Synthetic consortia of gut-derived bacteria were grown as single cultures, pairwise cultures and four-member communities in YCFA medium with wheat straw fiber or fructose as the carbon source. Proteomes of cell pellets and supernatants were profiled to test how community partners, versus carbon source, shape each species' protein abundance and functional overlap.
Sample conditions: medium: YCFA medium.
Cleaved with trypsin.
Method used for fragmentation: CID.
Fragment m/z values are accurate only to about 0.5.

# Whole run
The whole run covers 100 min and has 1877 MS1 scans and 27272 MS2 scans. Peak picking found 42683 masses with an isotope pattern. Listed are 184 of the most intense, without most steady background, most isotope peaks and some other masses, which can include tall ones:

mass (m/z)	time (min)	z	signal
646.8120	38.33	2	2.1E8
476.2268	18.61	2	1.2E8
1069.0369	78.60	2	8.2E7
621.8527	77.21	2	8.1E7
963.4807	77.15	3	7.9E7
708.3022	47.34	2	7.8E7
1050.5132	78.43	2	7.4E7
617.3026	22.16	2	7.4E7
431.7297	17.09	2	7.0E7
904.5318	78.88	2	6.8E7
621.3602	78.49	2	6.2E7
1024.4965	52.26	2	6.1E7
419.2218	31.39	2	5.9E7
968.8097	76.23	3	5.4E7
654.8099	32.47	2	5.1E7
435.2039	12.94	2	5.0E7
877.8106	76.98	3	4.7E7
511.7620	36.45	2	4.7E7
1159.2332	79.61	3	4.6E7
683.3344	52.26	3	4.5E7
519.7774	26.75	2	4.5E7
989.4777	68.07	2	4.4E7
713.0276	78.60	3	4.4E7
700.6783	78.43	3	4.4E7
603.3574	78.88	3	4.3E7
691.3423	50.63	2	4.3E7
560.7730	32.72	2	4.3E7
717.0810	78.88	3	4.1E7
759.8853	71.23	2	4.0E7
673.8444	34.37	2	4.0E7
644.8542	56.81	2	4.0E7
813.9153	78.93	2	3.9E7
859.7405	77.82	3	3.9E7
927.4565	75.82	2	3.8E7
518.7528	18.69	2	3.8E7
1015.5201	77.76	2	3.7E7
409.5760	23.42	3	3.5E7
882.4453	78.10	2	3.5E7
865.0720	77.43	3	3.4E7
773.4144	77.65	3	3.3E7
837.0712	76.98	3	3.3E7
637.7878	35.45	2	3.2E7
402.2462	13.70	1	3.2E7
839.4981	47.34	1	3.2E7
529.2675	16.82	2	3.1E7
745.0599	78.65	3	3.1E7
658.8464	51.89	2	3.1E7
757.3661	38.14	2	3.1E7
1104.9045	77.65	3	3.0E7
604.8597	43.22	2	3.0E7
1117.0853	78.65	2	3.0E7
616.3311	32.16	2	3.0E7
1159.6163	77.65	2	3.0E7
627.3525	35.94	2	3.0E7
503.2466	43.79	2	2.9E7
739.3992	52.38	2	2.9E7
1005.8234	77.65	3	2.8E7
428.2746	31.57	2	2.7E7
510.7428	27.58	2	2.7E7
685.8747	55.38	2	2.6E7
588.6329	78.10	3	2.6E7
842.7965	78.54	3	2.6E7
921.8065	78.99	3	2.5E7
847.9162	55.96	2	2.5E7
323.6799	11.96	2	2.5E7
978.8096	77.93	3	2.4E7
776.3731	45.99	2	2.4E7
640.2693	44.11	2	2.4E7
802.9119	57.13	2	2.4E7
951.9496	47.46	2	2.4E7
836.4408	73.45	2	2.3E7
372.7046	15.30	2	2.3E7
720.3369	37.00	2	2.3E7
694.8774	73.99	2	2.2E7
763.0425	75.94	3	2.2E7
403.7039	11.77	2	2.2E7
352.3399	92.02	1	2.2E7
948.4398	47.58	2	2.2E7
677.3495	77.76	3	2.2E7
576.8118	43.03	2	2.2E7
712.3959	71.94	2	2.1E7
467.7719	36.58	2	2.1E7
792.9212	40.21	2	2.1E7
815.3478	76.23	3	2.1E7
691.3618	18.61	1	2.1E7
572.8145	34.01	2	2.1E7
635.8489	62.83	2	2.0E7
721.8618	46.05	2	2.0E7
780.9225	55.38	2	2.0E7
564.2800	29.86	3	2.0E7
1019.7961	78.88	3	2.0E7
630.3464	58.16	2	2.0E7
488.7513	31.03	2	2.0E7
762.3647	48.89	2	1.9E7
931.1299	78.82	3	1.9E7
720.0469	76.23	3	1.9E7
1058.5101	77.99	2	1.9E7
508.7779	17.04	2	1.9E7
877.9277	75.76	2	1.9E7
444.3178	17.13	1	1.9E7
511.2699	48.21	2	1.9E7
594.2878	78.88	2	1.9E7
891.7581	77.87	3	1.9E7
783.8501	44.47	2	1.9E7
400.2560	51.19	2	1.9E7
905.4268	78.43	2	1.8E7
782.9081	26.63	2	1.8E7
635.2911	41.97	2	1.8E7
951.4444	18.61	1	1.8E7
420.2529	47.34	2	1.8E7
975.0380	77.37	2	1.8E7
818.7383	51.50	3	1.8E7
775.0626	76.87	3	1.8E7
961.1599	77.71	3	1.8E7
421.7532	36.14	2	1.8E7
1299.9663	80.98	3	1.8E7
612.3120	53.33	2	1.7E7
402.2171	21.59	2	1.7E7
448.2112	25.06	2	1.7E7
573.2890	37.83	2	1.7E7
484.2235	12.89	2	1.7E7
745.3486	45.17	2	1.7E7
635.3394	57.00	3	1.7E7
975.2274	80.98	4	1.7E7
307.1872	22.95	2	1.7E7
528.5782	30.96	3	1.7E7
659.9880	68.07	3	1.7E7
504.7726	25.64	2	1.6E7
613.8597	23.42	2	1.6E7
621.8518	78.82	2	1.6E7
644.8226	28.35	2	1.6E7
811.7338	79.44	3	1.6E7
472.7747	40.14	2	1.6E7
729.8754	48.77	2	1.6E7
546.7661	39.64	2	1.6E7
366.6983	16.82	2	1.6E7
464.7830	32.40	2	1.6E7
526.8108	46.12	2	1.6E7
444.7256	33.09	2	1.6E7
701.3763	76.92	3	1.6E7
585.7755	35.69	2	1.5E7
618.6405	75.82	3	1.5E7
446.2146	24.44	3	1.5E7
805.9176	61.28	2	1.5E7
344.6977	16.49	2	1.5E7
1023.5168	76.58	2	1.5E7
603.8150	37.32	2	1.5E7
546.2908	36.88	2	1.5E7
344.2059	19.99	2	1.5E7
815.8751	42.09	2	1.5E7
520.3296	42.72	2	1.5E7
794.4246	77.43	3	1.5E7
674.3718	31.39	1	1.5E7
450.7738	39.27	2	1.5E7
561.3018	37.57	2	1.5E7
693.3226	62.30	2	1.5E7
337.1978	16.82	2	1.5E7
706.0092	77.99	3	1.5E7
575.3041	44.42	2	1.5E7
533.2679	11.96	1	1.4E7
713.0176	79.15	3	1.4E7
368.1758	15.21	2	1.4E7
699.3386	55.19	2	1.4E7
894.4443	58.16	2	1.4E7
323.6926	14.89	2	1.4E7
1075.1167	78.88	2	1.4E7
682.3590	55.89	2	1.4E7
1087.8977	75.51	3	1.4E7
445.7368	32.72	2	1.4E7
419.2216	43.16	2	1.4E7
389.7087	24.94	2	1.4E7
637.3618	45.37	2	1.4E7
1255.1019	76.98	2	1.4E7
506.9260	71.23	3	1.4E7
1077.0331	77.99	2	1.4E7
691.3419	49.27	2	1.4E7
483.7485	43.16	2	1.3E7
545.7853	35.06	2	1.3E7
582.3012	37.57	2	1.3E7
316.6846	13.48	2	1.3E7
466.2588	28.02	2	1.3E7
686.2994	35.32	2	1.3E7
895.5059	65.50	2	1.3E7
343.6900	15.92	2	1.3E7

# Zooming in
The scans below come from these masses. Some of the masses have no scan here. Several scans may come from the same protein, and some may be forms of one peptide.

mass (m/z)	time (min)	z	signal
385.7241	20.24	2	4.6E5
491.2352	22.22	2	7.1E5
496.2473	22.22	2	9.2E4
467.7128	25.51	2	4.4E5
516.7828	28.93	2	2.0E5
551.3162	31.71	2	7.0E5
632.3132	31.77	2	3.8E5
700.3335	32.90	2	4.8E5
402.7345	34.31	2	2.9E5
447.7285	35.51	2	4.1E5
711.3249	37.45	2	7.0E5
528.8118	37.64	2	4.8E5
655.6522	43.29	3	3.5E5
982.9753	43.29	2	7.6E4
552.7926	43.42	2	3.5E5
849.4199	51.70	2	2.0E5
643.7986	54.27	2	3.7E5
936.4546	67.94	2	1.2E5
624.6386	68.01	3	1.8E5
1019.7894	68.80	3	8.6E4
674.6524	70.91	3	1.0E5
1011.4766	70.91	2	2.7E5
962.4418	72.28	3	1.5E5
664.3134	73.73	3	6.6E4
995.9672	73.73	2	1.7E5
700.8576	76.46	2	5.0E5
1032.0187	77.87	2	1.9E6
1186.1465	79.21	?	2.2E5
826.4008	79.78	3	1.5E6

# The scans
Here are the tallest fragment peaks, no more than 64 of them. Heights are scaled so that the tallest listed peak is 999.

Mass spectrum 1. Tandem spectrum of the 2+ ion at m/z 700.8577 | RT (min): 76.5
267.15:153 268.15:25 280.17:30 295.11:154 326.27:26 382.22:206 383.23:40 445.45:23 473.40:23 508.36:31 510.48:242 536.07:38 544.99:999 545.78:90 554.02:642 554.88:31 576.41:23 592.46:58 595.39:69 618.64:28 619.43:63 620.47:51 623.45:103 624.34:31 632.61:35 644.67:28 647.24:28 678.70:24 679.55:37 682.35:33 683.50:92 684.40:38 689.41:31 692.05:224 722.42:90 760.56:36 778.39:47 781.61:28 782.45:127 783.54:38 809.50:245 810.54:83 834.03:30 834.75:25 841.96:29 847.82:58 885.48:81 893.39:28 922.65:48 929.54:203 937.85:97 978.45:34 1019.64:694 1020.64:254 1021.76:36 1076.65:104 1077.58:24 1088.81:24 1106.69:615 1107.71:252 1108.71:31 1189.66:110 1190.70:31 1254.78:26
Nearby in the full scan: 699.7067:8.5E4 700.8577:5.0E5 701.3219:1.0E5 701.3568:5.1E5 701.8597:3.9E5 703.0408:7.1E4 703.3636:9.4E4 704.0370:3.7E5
Peaks accounted for: 267.15 (a2), 295.11 (b2), 382.22 (b3), 383.23 (b3 13C), 508.36 (y4), 510.48 (y9(2+)), 544.99 (y10-H2O(2+)), 554.02 (y10(2+)), 592.46 (b5), 623.45 (y5), 624.34 (y5 13C), 679.55 (b6), 692.05 (precursor-H2O(2+)), 722.42 (y6), 760.56 (b7-H2O), 778.39 (b7), 809.50 (y7), 810.54 (y7 13C), 893.39 (b8), 922.65 (y8), 1019.64 (y9), 1020.64 (y9 13C), 1106.69 (y10), 1107.71 (y10 13C), 1254.78 (b11)
Candidate peptides: {"FFSPLSVDDFVK": "99%"}
From: Histidinol dehydrogenase (hisD, A0A1M5ZGF0, Butyrivibrio fibrisolvens)

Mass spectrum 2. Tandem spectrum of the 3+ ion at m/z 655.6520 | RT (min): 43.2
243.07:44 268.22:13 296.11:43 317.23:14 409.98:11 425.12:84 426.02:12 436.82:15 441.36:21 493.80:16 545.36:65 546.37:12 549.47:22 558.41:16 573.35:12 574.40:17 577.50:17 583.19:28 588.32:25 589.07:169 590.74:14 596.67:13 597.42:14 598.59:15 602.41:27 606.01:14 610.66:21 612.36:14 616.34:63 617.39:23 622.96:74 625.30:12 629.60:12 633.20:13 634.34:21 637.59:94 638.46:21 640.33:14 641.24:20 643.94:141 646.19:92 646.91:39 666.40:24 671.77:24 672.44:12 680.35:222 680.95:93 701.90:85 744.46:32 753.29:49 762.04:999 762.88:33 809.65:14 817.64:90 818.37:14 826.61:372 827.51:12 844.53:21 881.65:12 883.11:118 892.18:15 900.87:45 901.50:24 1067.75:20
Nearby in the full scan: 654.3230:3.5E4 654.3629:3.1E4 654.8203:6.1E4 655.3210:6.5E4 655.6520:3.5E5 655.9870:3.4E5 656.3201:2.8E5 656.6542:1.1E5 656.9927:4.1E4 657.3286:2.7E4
Peaks accounted for: 296.11 (b3-H2O), 425.12 (b4-H2O), 426.02 (b4-H2O 13C), 545.36 (y5), 546.37 (y5 13C), 549.47 (y10-H2O(2+)), 588.32 (b5-H2O), 589.07 (y15(3+)), 602.41 (b10-H2O(2+)), 616.34 (y6), 617.39 (y6 13C), 622.96 (y11(2+)), 666.40 (b11-H2O(2+)), 680.35 (y12(2+)), 701.90 (b12-H2O(2+)), 744.46 (y7), 762.04 (y13(2+)), 817.64 (y14-H2O(2+)), 826.61 (y14(2+)), 844.53 (b15-H2O(2+)), 883.11 (y15(2+))
Candidate peptides: {"EALEYDEENKQALDGIK": "99%"}
From: Putative negative regulator of RcsB-dependent stress response (SAMN02745229_03738, A0A1M6EJB8, Butyrivibrio fibrisolvens)

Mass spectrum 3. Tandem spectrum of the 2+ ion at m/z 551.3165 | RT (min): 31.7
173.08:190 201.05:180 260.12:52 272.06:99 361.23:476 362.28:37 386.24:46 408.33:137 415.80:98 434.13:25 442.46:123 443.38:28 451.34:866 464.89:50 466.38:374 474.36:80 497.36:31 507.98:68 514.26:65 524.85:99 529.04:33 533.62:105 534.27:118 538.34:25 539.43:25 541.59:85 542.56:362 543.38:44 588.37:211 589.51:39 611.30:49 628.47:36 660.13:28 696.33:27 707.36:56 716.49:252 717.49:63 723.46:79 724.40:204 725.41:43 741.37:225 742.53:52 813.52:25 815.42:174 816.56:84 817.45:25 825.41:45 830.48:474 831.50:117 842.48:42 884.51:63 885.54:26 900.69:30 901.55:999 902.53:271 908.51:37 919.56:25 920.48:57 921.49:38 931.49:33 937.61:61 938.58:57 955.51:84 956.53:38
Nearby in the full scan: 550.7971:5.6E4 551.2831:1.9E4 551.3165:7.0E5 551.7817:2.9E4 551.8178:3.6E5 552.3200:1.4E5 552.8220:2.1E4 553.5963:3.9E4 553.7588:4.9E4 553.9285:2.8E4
Peaks accounted for: 173.08 (a2), 201.05 (b2), 260.12 (y2), 272.06 (b3), 361.23 (y3), 362.28 (y3 13C), 386.24 (b4), 415.80 (y7(2+)), 442.46 (y8-H2O(2+)), 451.34 (y8(2+)), 474.36 (y4), 514.26 (b5), 542.56 (precursor-H2O(2+)), 588.37 (y5), 589.51 (y5 13C), 611.30 (b6-NH3), 716.49 (y6), 717.49 (y6 13C), 723.46 (b7-H2O), 724.40 (b7-NH3), 725.41 (b7-NH3 13C), 741.37 (b7), 742.53 (b7 13C), 813.52 (y7-NH3), 825.41 (b8-NH3), 830.48 (y7), 831.50 (y7 13C), 842.48 (b8), 884.51 (y8-NH3), 885.54 (y8-NH3 13C), 901.55 (y8), 902.53 (y8 13C), 955.51 (b9), 956.53 (b9 13C)
Candidate peptides: {"SLANQNITIK": "99%"}
From: Multifunctional fusion protein (aroK, A0A1M5TSE4, Butyrivibrio fibrisolvens)

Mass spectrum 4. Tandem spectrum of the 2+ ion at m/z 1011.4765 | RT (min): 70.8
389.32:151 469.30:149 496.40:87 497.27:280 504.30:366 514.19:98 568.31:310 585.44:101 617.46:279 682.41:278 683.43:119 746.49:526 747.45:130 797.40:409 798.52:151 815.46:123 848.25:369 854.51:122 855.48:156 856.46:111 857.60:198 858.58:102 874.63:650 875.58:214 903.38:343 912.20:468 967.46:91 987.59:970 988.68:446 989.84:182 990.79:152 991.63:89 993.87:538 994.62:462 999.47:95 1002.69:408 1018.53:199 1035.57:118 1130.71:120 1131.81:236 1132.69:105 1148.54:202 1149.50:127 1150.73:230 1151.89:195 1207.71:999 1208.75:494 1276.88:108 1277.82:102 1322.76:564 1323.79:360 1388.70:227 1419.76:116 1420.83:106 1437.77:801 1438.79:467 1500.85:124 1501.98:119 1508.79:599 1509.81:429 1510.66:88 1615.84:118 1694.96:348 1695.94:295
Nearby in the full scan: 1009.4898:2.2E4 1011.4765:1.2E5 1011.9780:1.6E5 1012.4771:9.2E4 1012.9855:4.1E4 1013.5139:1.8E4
Peaks accounted for: 389.32 (y3), 496.40 (b4-H2O), 497.27 (b4-NH3), 504.30 (y4), 514.19 (b4), 568.31 (b5-NH3), 585.44 (b5), 617.46 (y5), 682.41 (b6-H2O), 746.49 (y6), 747.45 (y6 13C), 797.40 (b7-H2O), 798.52 (b7-H2O 13C), 815.46 (b7), 848.25 (y14(2+)), 854.51 (b8-H2O), 855.48 (b8-NH3), 856.46 (b8-NH3 13C), 857.60 (y7-NH3), 858.58 (y7-NH3 13C), 874.63 (y7), 875.58 (y7 13C), 912.20 (y15(2+)), 987.59 (y8), 988.68 (y8 13C), 1002.69 (precursor-H2O(2+)), 1018.53 (b9-NH3), 1035.57 (b9), 1148.54 (b10), 1149.50 (b10 13C), 1150.73 (y9), 1151.89 (y9 13C), 1207.71 (y10), 1208.75 (y10 13C), 1322.76 (y11), 1323.79 (y11 13C), 1388.70 (b12-NH3), 1419.76 (y12-H2O), 1420.83 (y12-H2O 13C), 1437.77 (y12), 1438.79 (y12 13C), 1500.85 (b13-H2O), 1501.98 (b13-H2O 13C), 1508.79 (y13), 1509.81 (y13 13C), 1615.84 (b14-H2O), 1694.96 (y14), 1695.94 (y14 13C)
Candidate peptides: {"QAQWADDGYLQELDLEK": "99%"}
From: Putative aldouronate transport system substrate-binding protein (SAMN02745229_03075, A0A1M6B2Y1, Butyrivibrio fibrisolvens)

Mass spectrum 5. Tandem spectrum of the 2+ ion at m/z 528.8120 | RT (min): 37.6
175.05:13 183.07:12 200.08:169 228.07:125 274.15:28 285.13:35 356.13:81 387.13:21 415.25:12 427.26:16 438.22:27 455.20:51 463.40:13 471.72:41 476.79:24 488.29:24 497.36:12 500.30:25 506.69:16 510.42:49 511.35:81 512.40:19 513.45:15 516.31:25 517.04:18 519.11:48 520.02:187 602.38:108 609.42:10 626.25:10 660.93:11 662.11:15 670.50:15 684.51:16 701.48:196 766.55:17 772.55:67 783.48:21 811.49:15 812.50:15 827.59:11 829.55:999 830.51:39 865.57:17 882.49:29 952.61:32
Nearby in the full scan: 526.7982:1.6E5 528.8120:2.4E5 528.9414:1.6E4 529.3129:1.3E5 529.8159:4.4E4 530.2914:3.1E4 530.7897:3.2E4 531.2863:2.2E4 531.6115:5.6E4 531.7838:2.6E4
Peaks accounted for: 175.05 (y1), 200.08 (a2), 228.07 (b2), 274.15 (y2), 285.13 (b3), 356.13 (b4), 438.22 (b5-NH3), 455.20 (b5), 471.72 (y9(2+)), 488.29 (y4), 520.02 (precursor-H2O(2+)), 602.38 (y5), 701.48 (y6), 772.55 (y7), 783.48 (b8), 829.55 (y8), 830.51 (y8 13C), 882.49 (b9)
Candidate peptides: {"NIGAVNTLVR": "99%"}
From: Multifunctional fusion protein (aroK, A0A1M5TSE4, Butyrivibrio fibrisolvens)

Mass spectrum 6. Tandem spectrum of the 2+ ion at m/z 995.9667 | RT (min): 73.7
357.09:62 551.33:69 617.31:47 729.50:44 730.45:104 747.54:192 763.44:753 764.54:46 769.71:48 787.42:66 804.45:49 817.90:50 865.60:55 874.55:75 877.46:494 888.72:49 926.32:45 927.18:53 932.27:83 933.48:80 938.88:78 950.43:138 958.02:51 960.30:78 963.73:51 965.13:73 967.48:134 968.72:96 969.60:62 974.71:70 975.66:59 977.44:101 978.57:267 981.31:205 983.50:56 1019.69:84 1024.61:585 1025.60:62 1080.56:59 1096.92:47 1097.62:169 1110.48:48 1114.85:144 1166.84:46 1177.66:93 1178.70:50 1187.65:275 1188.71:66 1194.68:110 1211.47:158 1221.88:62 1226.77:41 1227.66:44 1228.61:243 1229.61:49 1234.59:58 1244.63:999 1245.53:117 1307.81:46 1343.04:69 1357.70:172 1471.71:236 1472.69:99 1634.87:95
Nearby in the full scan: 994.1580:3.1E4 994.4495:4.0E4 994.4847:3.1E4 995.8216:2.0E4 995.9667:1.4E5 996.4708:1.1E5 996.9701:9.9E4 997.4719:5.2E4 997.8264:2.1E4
Peaks accounted for: 551.33 (y4), 617.31 (b5-NH3), 729.50 (b6-H2O), 730.45 (b6-NH3), 747.54 (b6), 763.44 (y6), 764.54 (y6 13C), 787.42 (b7-NH3), 804.45 (b7), 817.90 (y13(2+)), 874.55 (y14(2+)), 877.46 (y7), 950.43 (b8-NH3), 967.48 (b8), 1024.61 (y8), 1025.60 (y8 13C), 1097.62 (b9-NH3), 1187.65 (y9), 1188.71 (y9 13C), 1227.66 (y10-NH3), 1228.61 (b10), 1229.61 (b10 13C), 1244.63 (y10), 1245.53 (y10 13C), 1307.81 (b11-H2O), 1357.70 (y11), 1471.71 (y12), 1472.69 (y12 13C), 1634.87 (y13)
Candidate peptides: {"NELYNLGYFNPDFTQR": "99%"}
From: Putative aldouronate transport system substrate-binding protein (SAMN02745229_03075, A0A1M6B2Y1, Butyrivibrio fibrisolvens)

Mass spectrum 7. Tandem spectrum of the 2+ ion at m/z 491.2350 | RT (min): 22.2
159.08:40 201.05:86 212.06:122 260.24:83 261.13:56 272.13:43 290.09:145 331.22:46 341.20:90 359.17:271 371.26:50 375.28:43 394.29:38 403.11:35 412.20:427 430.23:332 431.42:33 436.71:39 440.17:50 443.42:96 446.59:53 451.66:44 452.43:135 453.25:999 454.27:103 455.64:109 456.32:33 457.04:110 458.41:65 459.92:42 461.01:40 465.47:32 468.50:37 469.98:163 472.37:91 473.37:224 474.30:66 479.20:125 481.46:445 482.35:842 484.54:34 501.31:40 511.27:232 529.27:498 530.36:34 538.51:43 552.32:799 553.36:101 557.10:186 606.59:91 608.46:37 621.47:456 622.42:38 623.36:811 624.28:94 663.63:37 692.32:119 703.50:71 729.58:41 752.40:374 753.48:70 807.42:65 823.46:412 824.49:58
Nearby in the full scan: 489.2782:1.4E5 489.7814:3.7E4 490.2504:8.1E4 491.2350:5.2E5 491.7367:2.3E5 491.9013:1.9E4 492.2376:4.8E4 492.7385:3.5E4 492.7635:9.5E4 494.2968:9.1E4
Peaks accounted for: 159.08 (b2), 212.06 (b3-H2O), 272.13 (y2-H2O), 290.09 (y2), 331.22 (a4), 341.20 (b4-H2O), 359.17 (b4), 412.20 (y7(2+) or b5-H2O), 430.23 (b5), 431.42 (b5 13C), 453.25 (y3), 454.27 (y3 13C), 482.35 (precursor-H2O(2+)), 501.31 (a6), 511.27 (b6-H2O), 529.27 (b6), 530.36 (b6 13C), 552.32 (y4), 553.36 (y4 13C), 623.36 (y5), 624.28 (y5 13C), 692.32 (b7), 752.40 (y6), 753.48 (y6 13C), 807.42 (b8), 823.46 (y7), 824.49 (y7 13C)
Candidate peptides: {"ASAEAVYDR": "99%"}
From: Multifunctional fusion protein (aroK, A0A1M5TSE4, Butyrivibrio fibrisolvens)

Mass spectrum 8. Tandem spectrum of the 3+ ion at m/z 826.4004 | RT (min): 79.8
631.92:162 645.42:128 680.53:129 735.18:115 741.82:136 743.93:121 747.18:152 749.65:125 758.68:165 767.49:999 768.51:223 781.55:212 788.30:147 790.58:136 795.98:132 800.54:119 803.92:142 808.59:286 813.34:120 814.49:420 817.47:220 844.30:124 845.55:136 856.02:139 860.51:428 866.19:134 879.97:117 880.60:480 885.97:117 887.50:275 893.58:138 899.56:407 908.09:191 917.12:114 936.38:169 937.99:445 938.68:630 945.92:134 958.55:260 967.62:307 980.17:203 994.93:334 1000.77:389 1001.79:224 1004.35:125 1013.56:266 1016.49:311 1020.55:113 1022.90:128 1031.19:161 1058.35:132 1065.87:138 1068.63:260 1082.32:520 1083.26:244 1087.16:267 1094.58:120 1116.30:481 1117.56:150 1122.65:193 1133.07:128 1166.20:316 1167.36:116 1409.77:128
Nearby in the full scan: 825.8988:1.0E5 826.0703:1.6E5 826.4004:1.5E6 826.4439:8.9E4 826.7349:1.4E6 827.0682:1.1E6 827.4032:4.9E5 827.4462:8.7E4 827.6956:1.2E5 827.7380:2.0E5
Peaks accounted for: 645.42 (b6), 680.53 (y6), 767.49 (y7), 768.51 (y7 13C), 790.58 (b14-H2O(2+)), 795.98 (y14(2+)), 856.02 (b15(2+)), 860.51 (y15(2+)), 880.60 (y8), 887.50 (b8), 899.56 (b16(2+)), 917.12 (y16(2+)), 967.62 (y9), 1013.56 (b18(2+)), 1016.49 (b9), 1068.63 (y10), 1087.16 (b19(2+)), 1117.56 (b10), 1122.65 (b20(2+)), 1166.20 (b21(2+)), 1409.77 (b12)
Candidate peptides: {"LDTDSLIEETYETSISDIFASK": "90%"}
From: Multifunctional fusion protein (aroK, A0A1M5TSE4, Butyrivibrio fibrisolvens)

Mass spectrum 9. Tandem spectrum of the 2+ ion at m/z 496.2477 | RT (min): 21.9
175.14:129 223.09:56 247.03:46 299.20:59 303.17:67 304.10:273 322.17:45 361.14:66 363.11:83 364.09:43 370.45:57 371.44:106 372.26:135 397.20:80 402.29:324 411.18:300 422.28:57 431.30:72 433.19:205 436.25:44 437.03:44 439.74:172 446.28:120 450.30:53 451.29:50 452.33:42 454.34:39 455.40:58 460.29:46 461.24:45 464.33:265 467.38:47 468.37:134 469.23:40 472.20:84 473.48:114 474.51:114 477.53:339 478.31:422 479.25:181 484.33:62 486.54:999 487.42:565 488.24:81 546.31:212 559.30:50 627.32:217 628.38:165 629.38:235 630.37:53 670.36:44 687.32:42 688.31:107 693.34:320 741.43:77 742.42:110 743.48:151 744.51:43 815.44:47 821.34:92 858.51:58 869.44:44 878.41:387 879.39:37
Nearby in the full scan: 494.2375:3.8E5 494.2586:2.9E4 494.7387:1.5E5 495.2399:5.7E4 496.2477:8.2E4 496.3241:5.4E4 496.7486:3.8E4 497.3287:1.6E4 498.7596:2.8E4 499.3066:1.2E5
Peaks accounted for: 175.14 (y1), 299.20 (b3), 304.10 (y2), 402.29 (y6-H2O(2+)), 411.18 (y6(2+)), 433.19 (y3), 439.74 (y7(2+)), 446.28 (b4), 546.31 (y4), 559.30 (b5), 670.36 (b6-H2O), 688.31 (b6), 693.34 (y5), 821.34 (y6), 878.41 (y7), 879.39 (y7 13C)
Candidate peptides: {"IGQM[Oxidation]LEER": "99%"}
From: Multifunctional fusion protein (aroK, A0A1M5TSE4, Butyrivibrio fibrisolvens)

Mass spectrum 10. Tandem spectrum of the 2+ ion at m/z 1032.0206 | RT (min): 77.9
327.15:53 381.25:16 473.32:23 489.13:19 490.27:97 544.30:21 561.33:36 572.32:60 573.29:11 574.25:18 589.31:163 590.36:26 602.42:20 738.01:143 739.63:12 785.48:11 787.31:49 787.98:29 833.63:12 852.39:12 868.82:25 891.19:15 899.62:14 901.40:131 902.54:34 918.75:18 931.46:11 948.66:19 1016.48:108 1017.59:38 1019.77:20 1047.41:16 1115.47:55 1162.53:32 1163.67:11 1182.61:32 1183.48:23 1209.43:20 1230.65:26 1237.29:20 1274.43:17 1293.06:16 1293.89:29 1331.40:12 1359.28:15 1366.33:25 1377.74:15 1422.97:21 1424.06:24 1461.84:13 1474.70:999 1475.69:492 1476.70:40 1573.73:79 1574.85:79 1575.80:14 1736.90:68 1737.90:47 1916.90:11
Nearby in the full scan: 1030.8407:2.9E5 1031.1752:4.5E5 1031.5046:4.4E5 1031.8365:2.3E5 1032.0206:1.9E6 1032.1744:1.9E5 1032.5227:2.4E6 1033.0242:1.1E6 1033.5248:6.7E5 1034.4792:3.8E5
Peaks accounted for: 327.15 (b3), 473.32 (b4-NH3), 490.27 (b4), 561.33 (a5), 572.32 (b5-NH3), 573.29 (b5-NH3 13C), 589.31 (b5), 590.36 (b5 13C), 602.42 (y6), 738.01 (y14(2+)), 868.82 (y16(2+)), 901.40 (y9), 902.54 (y9 13C), 931.46 (b8-NH3), 1016.48 (y10), 1017.59 (y10 13C), 1115.47 (y11), 1162.53 (b10), 1163.67 (b10 13C), 1230.65 (y12), 1474.70 (y14), 1475.69 (y14 13C), 1573.73 (y15), 1736.90 (y16), 1737.90 (y16 13C), 1916.90 (b18)
Candidate peptides: {"NLVYVPFDVDPSDIGDAVK": "99%"}
From: Multifunctional fusion protein (aroK, A0A1M5TSE4, Butyrivibrio fibrisolvens)

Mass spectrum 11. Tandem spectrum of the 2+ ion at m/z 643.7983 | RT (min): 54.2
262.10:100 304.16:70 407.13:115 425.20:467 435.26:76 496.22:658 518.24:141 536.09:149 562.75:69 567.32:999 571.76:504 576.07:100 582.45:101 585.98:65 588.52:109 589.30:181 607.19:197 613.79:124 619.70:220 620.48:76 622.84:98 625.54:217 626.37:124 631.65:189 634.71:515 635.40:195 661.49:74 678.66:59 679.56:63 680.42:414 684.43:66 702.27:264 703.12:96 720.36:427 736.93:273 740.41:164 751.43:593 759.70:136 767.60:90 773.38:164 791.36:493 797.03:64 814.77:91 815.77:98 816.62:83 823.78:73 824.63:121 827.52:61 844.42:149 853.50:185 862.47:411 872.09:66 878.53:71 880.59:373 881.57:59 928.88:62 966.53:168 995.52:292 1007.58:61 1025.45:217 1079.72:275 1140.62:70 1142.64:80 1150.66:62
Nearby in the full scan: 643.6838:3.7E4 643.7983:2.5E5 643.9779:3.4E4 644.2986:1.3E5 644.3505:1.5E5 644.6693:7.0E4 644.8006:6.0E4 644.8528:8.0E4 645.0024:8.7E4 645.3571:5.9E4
Peaks accounted for: 262.10 (y2), 407.13 (b4), 425.20 (y3), 496.22 (y4), 518.24 (b5-H2O), 536.09 (b5), 562.75 (y10-H2O(2+)), 567.32 (y5), 571.76 (y10(2+)), 589.30 (b6-H2O), 607.19 (b6), 634.71 (precursor-H2O(2+)), 680.42 (y6), 702.27 (b7-H2O), 703.12 (b7-H2O 13C), 720.36 (b7), 751.43 (y7), 773.38 (b8-H2O), 791.36 (b8), 844.42 (b9-H2O), 862.47 (b9), 880.59 (y8), 881.57 (y8 13C), 995.52 (y9), 1007.58 (b10-H2O), 1025.45 (b10), 1140.62 (b11), 1142.64 (y10)
Candidate peptides: {"GSFDEAIAAYDK": "99%"}
From: Putative negative regulator of RcsB-dependent stress response (SAMN02745229_03738, A0A1M6EJB8, Butyrivibrio fibrisolvens)

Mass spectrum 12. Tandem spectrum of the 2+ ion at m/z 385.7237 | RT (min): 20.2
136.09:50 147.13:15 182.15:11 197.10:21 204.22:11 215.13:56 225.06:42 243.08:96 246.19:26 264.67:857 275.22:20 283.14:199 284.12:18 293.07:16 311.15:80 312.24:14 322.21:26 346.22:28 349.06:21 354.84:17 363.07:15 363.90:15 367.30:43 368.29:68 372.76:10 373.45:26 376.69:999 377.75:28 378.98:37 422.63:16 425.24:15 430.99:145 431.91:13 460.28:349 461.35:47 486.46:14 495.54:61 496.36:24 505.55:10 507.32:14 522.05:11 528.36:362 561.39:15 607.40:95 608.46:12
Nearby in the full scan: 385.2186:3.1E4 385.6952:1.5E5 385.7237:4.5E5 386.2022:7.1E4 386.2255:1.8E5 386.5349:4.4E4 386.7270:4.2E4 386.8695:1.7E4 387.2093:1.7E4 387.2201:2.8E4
Peaks accounted for: nothing assigned
Candidate peptides: no confident match

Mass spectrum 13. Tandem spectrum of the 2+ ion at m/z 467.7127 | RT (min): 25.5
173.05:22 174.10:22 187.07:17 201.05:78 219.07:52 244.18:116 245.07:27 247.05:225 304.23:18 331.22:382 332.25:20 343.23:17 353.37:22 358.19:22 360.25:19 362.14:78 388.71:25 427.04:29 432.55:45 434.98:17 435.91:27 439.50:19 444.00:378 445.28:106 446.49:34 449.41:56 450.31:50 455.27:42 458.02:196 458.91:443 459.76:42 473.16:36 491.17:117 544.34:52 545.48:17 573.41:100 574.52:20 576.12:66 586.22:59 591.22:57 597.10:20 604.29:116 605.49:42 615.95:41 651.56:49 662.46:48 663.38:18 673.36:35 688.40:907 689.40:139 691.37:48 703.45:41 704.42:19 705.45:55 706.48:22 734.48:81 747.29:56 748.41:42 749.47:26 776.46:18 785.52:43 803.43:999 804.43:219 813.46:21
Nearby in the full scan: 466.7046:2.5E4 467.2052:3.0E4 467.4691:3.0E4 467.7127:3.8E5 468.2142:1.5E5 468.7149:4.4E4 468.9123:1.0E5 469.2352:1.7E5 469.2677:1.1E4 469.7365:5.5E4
Peaks accounted for: 219.07 (a2), 244.18 (y2), 247.05 (b2), 331.22 (y3), 362.14 (b3), 458.91 (precursor-H2O(2+)), 473.16 (b4-H2O), 491.17 (b4), 573.41 (y5), 574.52 (y5 13C), 586.22 (b5-H2O), 604.29 (b5), 673.36 (b6-H2O), 688.40 (y6), 689.40 (y6 13C), 691.37 (b6), 803.43 (y7), 804.43 (y7 13C)
Candidate peptides: {"MDDEISPK": "99%"}
From: Putative negative regulator of RcsB-dependent stress response (SAMN02745229_03738, A0A1M6EJB8, Butyrivibrio fibrisolvens)

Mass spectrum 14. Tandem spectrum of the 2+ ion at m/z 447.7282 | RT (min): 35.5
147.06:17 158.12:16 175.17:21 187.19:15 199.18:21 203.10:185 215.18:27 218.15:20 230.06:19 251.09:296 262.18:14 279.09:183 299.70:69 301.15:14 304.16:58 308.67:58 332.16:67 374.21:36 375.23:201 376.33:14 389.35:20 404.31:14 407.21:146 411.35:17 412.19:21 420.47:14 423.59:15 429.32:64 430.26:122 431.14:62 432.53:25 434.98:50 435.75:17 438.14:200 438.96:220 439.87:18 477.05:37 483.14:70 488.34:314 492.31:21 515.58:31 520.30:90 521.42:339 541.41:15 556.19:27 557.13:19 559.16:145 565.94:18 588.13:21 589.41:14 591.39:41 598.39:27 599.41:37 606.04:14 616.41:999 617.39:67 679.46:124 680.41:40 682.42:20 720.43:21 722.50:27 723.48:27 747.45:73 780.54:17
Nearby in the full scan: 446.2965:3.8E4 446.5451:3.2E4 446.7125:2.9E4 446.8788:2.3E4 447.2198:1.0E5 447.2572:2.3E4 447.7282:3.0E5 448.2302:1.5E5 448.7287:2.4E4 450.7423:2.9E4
Peaks accounted for: 175.17 (y1), 251.09 (a2), 279.09 (b2), 304.16 (y2), 308.67 (y5(2+)), 374.21 (y6(2+)), 375.23 (y3), 376.33 (y3 13C), 407.21 (b3), 438.96 (precursor-H2O(2+)), 488.34 (y4), 492.31 (a4), 520.30 (b4), 591.39 (b5), 598.39 (y5-H2O), 599.41 (y5-NH3), 616.41 (y5), 617.39 (y5 13C), 720.43 (b6), 747.45 (y6)
Candidate peptides: {"FMQLAER": "99%"}
From: Multifunctional fusion protein (aroK, A0A1M5TSE4, Butyrivibrio fibrisolvens)

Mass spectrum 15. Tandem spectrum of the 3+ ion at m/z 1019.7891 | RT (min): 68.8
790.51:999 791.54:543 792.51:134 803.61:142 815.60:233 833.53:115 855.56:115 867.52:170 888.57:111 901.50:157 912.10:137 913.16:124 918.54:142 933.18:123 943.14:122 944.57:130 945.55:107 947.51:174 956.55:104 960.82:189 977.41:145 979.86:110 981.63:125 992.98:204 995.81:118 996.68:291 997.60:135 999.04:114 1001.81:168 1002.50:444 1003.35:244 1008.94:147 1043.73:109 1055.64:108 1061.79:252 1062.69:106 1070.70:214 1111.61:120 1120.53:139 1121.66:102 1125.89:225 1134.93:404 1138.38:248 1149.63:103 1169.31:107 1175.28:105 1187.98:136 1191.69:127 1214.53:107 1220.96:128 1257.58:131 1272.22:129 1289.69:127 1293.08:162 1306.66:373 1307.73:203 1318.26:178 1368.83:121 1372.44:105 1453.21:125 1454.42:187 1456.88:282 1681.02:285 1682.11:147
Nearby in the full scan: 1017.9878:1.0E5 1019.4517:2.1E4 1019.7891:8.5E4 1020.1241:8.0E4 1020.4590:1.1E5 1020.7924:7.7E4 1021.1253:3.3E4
Peaks accounted for: 790.51 (y7), 867.52 (y16(2+) or b20-H2O(2+)), 901.50 (y8-NH3), 918.54 (y8), 960.82 (y18(2+)), 977.41 (b22(2+)), 1070.70 (b23(2+)), 1120.53 (b13-H2O), 1121.66 (b13-H2O 13C), 1134.93 (b24(2+)), 1138.38 (b13), 1191.69 (y10), 1306.66 (y11), 1307.73 (y11 13C)
Candidate peptides: {"TDTSSSSGGGETASVEGAGIDSWQPFADNVK": "90%"}
From: Putative aldouronate transport system substrate-binding protein (SAMN02745229_03075, A0A1M6B2Y1, Butyrivibrio fibrisolvens)

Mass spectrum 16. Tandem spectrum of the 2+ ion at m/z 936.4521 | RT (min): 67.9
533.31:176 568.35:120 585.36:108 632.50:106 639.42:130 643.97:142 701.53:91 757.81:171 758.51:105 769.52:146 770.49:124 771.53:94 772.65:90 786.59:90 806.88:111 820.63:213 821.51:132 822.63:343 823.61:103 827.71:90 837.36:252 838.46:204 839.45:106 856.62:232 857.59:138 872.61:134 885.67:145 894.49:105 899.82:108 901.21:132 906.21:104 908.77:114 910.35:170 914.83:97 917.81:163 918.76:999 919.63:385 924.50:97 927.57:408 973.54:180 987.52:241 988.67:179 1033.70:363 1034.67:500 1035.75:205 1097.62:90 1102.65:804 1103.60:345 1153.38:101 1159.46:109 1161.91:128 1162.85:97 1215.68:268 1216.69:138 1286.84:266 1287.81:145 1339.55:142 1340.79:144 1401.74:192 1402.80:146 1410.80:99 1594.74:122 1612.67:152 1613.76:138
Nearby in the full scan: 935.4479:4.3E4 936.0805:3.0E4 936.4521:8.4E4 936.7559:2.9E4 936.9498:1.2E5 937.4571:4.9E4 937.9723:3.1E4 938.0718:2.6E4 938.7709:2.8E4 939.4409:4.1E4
Peaks accounted for: 533.31 (y5), 568.35 (b5-H2O), 632.50 (y6), 639.42 (b6-H2O), 643.97 (y12(2+)), 701.53 (y13(2+)), 769.52 (y7), 822.63 (y15(2+)), 856.62 (y8), 857.59 (y8 13C), 885.67 (b8), 927.57 (precursor-H2O(2+)), 987.52 (y9), 988.67 (y9 13C), 1102.65 (y10), 1215.68 (y11), 1216.69 (y11 13C), 1286.84 (y12), 1287.81 (y12 13C), 1339.55 (b12), 1401.74 (y13), 1402.80 (y13 13C), 1410.80 (b13), 1594.74 (b15-H2O), 1612.67 (b15), 1613.76 (b15 13C)
Candidate peptides: {"EVELDALDMSHVASDLK": "99%"}
From: Putative negative regulator of RcsB-dependent stress response (SAMN02745229_03738, A0A1M6EJB8, Butyrivibrio fibrisolvens)

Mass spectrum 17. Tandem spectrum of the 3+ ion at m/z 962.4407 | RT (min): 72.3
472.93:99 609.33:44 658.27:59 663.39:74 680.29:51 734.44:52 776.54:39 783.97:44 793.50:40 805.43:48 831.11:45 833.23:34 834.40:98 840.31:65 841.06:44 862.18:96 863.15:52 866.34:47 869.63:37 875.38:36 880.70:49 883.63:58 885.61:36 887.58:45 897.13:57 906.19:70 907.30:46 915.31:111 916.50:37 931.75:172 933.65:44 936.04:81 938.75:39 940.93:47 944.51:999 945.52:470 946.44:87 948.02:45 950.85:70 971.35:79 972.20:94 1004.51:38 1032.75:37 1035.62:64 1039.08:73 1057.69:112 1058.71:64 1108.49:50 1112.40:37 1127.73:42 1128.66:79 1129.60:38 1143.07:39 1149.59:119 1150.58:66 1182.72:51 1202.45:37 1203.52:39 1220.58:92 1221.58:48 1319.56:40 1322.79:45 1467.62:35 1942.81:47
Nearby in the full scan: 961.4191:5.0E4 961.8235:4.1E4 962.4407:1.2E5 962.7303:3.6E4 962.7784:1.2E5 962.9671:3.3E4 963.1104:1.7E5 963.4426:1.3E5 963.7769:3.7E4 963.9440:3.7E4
Peaks accounted for: 472.93 (y9(2+)), 663.39 (y6), 776.54 (y7), 834.40 (b7), 915.31 (b16(2+)), 944.51 (y9), 945.52 (y9 13C), 1057.69 (y10), 1058.71 (y10 13C), 1128.66 (y11), 1129.60 (y11 13C), 1149.59 (b9), 1150.58 (b9 13C), 1202.45 (b10-H2O), 1203.52 (b10-NH3), 1220.58 (b10), 1221.58 (b10 13C)
Candidate peptides: {"SNPQDEYEWATTGDYAIPALSTEAQK": "90%"}
From: Putative aldouronate transport system substrate-binding protein (SAMN02745229_03075, A0A1M6B2Y1, Butyrivibrio fibrisolvens)

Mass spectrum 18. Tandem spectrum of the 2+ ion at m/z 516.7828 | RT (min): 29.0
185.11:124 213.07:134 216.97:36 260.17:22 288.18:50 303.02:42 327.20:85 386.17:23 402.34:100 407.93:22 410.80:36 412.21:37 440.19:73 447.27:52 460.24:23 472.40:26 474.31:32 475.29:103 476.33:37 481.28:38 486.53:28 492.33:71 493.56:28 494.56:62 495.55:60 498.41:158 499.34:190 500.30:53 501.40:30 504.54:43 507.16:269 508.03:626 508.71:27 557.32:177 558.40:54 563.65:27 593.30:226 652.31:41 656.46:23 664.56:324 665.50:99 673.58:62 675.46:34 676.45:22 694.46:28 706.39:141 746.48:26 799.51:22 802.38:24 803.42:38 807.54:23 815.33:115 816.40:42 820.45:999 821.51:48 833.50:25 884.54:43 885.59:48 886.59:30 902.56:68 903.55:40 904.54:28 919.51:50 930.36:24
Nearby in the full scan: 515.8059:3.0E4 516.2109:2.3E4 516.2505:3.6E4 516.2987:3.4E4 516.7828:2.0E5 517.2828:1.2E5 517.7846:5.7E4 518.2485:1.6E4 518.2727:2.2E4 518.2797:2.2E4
Peaks accounted for: 185.11 (a2), 213.07 (b2), 327.20 (b3), 474.31 (y4-H2O), 475.29 (y4-NH3), 476.33 (y4-NH3 13C), 492.33 (y4), 508.03 (precursor-H2O(2+)), 593.30 (y5), 652.31 (b6-H2O), 706.39 (y6), 799.51 (b7), 802.38 (y7-H2O), 803.42 (y7-NH3), 820.45 (y7), 821.51 (y7 13C), 902.56 (y8-NH3), 903.55 (y8-NH3 13C), 919.51 (y8)
Candidate peptides: {"IVNLTEESK": "99%"}
From: Histidinol dehydrogenase (hisD, A0A1M5ZGF0, Butyrivibrio fibrisolvens)

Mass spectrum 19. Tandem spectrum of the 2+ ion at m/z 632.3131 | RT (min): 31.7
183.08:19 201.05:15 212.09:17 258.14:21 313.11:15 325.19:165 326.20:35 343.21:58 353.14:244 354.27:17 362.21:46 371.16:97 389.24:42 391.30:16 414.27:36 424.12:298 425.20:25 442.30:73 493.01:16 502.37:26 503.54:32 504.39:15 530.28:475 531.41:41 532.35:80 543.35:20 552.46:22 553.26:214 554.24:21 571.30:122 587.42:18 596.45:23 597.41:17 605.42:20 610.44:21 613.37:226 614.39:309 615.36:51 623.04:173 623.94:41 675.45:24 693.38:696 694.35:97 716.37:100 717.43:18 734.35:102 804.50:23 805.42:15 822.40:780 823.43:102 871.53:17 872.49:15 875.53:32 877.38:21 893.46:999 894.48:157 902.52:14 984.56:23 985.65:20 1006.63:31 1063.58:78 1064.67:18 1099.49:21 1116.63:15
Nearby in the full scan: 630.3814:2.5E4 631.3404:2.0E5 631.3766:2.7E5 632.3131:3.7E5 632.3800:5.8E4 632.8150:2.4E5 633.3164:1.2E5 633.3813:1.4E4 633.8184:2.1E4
Peaks accounted for: 258.14 (b3), 343.21 (a4), 353.14 (b4-H2O), 354.27 (b4-H2O 13C), 362.21 (y4), 371.16 (b4), 414.27 (a5), 424.12 (b5-H2O), 442.30 (b5), 530.28 (y6), 531.41 (y6 13C), 532.35 (y11(2+)), 553.26 (b6-H2O), 554.24 (b6-H2O 13C), 571.30 (b6), 623.04 (precursor-H2O(2+)), 675.45 (y7-H2O), 693.38 (y7), 694.35 (y7 13C), 716.37 (b7-H2O), 717.43 (b7-H2O 13C), 734.35 (b7), 804.50 (y8-H2O), 822.40 (y8), 823.43 (y8 13C), 875.53 (y9-H2O), 893.46 (y9), 894.48 (y9 13C), 1006.63 (y10), 1063.58 (y11), 1064.67 (y11 13C), 1099.49 (b12-H2O)
Candidate peptides: {"EAGLAEYPAGGTK": "99%"}
From: Putative aldouronate transport system substrate-binding protein (SAMN02745229_03075, A0A1M6B2Y1, Butyrivibrio fibrisolvens)

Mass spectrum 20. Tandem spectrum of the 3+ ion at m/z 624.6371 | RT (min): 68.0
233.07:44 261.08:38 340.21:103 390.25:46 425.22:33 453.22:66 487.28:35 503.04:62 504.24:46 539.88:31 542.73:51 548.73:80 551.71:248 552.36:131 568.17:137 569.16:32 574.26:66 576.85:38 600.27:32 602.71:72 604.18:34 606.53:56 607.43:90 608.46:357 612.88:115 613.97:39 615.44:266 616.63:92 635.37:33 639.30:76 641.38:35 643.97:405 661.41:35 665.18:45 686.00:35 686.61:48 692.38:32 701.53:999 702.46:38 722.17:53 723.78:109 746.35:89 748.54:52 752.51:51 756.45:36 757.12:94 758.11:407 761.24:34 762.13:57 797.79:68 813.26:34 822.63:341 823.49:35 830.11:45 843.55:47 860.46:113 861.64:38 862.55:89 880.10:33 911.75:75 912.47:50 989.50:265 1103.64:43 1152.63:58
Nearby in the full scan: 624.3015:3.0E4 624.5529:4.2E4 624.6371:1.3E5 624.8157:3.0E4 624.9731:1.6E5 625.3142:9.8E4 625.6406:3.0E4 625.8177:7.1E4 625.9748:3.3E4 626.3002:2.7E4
Same neutral mass as scan 16, in a different charge state and at about the same time. Shared peaks include that scan's y12(2+), y13(2+) and y15(2+).
Peaks accounted for: 340.21 (b3-H2O), 453.22 (b4-H2O), 551.71 (y10(2+)), 568.17 (b5-H2O), 569.16 (b5-H2O 13C), 608.46 (y11(2+)), 615.44 (y6-NH3), 616.63 (y6-NH3 13C), 639.30 (b6-H2O), 643.97 (y12(2+)), 701.53 (y13(2+)), 758.11 (y14(2+)), 822.63 (y15(2+)), 1103.64 (b10)
Candidate peptides: {"EVELDALDMSHVASDLK": "90%"}
From: Putative negative regulator of RcsB-dependent stress response (SAMN02745229_03738, A0A1M6EJB8, Butyrivibrio fibrisolvens)

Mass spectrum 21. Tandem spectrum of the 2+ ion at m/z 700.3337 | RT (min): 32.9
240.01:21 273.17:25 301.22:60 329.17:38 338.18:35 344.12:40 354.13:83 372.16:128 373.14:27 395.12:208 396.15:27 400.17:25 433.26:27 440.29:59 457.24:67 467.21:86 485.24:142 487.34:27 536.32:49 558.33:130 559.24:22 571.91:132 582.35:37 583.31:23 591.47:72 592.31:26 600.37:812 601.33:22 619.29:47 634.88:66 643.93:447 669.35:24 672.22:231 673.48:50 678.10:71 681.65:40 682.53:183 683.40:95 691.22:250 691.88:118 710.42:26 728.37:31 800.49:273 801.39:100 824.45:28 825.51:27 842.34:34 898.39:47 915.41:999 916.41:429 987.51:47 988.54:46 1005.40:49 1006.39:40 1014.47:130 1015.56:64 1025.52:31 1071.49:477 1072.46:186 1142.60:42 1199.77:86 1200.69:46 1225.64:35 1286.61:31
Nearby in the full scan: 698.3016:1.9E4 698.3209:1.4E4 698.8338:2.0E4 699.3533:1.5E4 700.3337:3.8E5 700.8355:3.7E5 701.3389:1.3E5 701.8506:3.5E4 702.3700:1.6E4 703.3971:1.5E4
Peaks accounted for: 240.01 (b3-H2O), 301.22 (a4), 329.17 (b4), 338.18 (y2), 395.12 (y3), 396.15 (y3 13C), 457.24 (a6), 467.21 (b6-H2O), 485.24 (b6), 536.32 (y9(2+)), 558.33 (y4), 559.24 (y4 13C), 571.91 (y10(2+)), 582.35 (b7-H2O), 600.37 (b7 or y11(2+)), 643.93 (y12(2+)), 672.22 (y5), 691.22 (precursor-H2O(2+)), 710.42 (b8-H2O), 728.37 (b8), 800.49 (y6), 801.39 (y6 13C), 824.45 (b9-H2O), 842.34 (b9), 898.39 (y7-NH3), 915.41 (y7), 916.41 (y7 13C), 987.51 (b10-H2O), 1005.40 (b10), 1014.47 (y8), 1015.56 (y8 13C), 1071.49 (y9), 1072.46 (y9 13C), 1142.60 (y10), 1199.77 (y11), 1200.69 (y11 13C), 1225.64 (b12), 1286.61 (y12)
Candidate peptides: {"ISGAGVDQNYGYR": "99%"}
From: Putative aldouronate transport system substrate-binding protein (SAMN02745229_03075, A0A1M6B2Y1, Butyrivibrio fibrisolvens)

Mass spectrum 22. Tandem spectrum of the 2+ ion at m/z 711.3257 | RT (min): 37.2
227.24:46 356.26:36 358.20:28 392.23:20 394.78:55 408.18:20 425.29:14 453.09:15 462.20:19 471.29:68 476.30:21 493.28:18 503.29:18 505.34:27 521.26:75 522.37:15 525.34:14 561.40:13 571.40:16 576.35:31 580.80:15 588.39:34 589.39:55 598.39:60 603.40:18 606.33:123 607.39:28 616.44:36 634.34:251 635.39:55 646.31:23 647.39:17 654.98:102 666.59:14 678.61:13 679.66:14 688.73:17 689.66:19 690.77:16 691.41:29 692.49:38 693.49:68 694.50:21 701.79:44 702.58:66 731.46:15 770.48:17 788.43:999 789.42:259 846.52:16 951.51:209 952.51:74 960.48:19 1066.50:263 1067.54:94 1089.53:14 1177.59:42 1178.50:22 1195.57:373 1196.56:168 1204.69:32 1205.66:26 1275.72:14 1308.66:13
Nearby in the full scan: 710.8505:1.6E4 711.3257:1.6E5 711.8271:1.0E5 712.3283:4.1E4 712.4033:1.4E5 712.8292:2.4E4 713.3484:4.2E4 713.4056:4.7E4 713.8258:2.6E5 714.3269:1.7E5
Peaks accounted for: 227.24 (b2), 356.26 (b3), 394.78 (y7(2+)), 471.29 (b4), 476.30 (y8(2+)), 576.35 (y5), 589.39 (y10-H2O(2+)), 598.39 (y10(2+)), 606.33 (a5), 616.44 (b5-H2O), 634.34 (b5), 635.39 (b5 13C), 654.98 (y11(2+)), 691.41 (y6), 702.58 (precursor-H2O(2+)), 731.46 (b6), 788.43 (y7), 789.42 (y7 13C), 951.51 (y8), 952.51 (y8 13C), 960.48 (b8), 1066.50 (y9), 1067.54 (y9 13C), 1089.53 (b9), 1177.59 (y10-H2O), 1195.57 (y10), 1196.56 (y10 13C), 1204.69 (b10), 1205.66 (b10 13C)
Candidate peptides: {"ILEDYPDNEDAK": "99%"}
From: Putative negative regulator of RcsB-dependent stress response (SAMN02745229_03738, A0A1M6EJB8, Butyrivibrio fibrisolvens)

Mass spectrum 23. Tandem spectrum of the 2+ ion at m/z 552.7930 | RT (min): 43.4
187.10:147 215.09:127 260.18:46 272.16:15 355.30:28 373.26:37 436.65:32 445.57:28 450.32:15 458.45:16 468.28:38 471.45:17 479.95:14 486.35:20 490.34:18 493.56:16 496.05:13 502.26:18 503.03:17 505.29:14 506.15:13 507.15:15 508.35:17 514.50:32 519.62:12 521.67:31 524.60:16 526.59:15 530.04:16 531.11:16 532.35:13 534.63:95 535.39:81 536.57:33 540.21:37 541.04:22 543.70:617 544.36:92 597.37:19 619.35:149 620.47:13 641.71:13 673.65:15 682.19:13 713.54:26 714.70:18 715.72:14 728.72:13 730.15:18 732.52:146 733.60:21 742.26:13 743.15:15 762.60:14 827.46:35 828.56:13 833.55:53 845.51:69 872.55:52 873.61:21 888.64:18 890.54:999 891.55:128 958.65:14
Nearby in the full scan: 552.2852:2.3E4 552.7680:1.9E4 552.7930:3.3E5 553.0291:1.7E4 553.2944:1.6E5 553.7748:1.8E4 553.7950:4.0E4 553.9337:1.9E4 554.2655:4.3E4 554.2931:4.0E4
Peaks accounted for: 187.10 (a2), 215.09 (b2), 260.18 (y2), 355.30 (b4-H2O), 373.26 (b4), 468.28 (b5-H2O), 543.70 (precursor-H2O(2+)), 619.35 (y5), 620.47 (y5 13C), 732.52 (y6), 733.60 (y6 13C), 827.46 (b8-H2O), 828.56 (b8-H2O 13C), 833.55 (y7), 845.51 (b8), 872.55 (y8-H2O), 890.54 (y8), 891.55 (y8 13C)
Candidate peptides: {"TLGTIEDDIK": "99%"}
From: Putative aldouronate transport system substrate-binding protein (SAMN02745229_03075, A0A1M6B2Y1, Butyrivibrio fibrisolvens)

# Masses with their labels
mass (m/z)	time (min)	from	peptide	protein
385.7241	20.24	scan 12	unlabelled	-
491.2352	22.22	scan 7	ASAEAVYDR	aroK
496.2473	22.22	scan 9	IGQM[Oxidation]LEER	aroK
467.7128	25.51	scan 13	MDDEISPK	Putative negative regulator of RcsB-dependent stress response (A0A1M6EJB8)
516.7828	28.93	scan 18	IVNLTEESK	hisD
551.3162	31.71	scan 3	SLANQNITIK	aroK
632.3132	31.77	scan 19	EAGLAEYPAGGTK	Putative aldouronate transport system substrate-binding protein (A0A1M6B2Y1)
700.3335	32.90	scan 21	ISGAGVDQNYGYR	Putative aldouronate transport system substrate-binding protein (A0A1M6B2Y1)
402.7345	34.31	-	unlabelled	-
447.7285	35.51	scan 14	FMQLAER	aroK
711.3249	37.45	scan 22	ILEDYPDNEDAK	Putative negative regulator of RcsB-dependent stress response (A0A1M6EJB8)
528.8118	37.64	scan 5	NIGAVNTLVR	aroK
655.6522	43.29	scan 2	EALEYDEENKQALDGIK	Putative negative regulator of RcsB-dependent stress response (A0A1M6EJB8)
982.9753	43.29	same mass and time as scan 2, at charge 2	EALEYDEENKQALDGIK	Putative negative regulator of RcsB-dependent stress response (A0A1M6EJB8)
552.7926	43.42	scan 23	TLGTIEDDIK	Putative aldouronate transport system substrate-binding protein (A0A1M6B2Y1)
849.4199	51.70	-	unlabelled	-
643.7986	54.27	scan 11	GSFDEAIAAYDK	Putative negative regulator of RcsB-dependent stress response (A0A1M6EJB8)
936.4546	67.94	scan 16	EVELDALDMSHVASDLK	Putative negative regulator of RcsB-dependent stress response (A0A1M6EJB8)
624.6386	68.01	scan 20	EVELDALDMSHVASDLK	Putative negative regulator of RcsB-dependent stress response (A0A1M6EJB8)
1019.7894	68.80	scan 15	TDTSSSSGGGETASVEGAGIDSWQPFADNVK	Putative aldouronate transport system substrate-binding protein (A0A1M6B2Y1)
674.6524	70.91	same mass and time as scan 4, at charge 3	QAQWADDGYLQELDLEK	Putative aldouronate transport system substrate-binding protein (A0A1M6B2Y1)
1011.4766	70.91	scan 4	QAQWADDGYLQELDLEK	Putative aldouronate transport system substrate-binding protein (A0A1M6B2Y1)
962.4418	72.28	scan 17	SNPQDEYEWATTGDYAIPALSTEAQK	Putative aldouronate transport system substrate-binding protein (A0A1M6B2Y1)
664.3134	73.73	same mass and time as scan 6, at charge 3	NELYNLGYFNPDFTQR	Putative aldouronate transport system substrate-binding protein (A0A1M6B2Y1)
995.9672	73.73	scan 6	NELYNLGYFNPDFTQR	Putative aldouronate transport system substrate-binding protein (A0A1M6B2Y1)
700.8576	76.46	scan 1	FFSPLSVDDFVK	hisD
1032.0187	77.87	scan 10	NLVYVPFDVDPSDIGDAVK	aroK
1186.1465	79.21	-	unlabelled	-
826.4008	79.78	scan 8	LDTDSLIEETYETSISDIFASK	aroK

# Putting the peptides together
- Scans 1 and 18: 2 peptides of Histidinol dehydrogenase (hisD, A0A1M5ZGF0, Butyrivibrio fibrisolvens). These scans cover residues 3-11 and 378-389 of its 430 residues.
- Scans 2, 11, 13, 16, 20 and 22: 5 peptides of Putative negative regulator of RcsB-dependent stress response (SAMN02745229_03738, A0A1M6EJB8, Butyrivibrio fibrisolvens). These scans cover residues 161-177, 195-218, 313-320 and 521-537 of its 572 residues.
- Scans 3, 5, 7, 8, 9, 10 and 14: 7 peptides of Multifunctional fusion protein (aroK, A0A1M5TSE4, Butyrivibrio fibrisolvens). These scans cover residues 37-55, 88-97, 117-126, 240-246, 322-343, 396-404 and 423-430 of its 462 residues.
- Scans 4, 6, 15, 17, 19, 21 and 23: 7 peptides of Putative aldouronate transport system substrate-binding protein (SAMN02745229_03075, A0A1M6B2Y1, Butyrivibrio fibrisolvens). These scans cover residues 50-80, 150-166, 241-292, 299-314 and 467-476 of its 584 residues.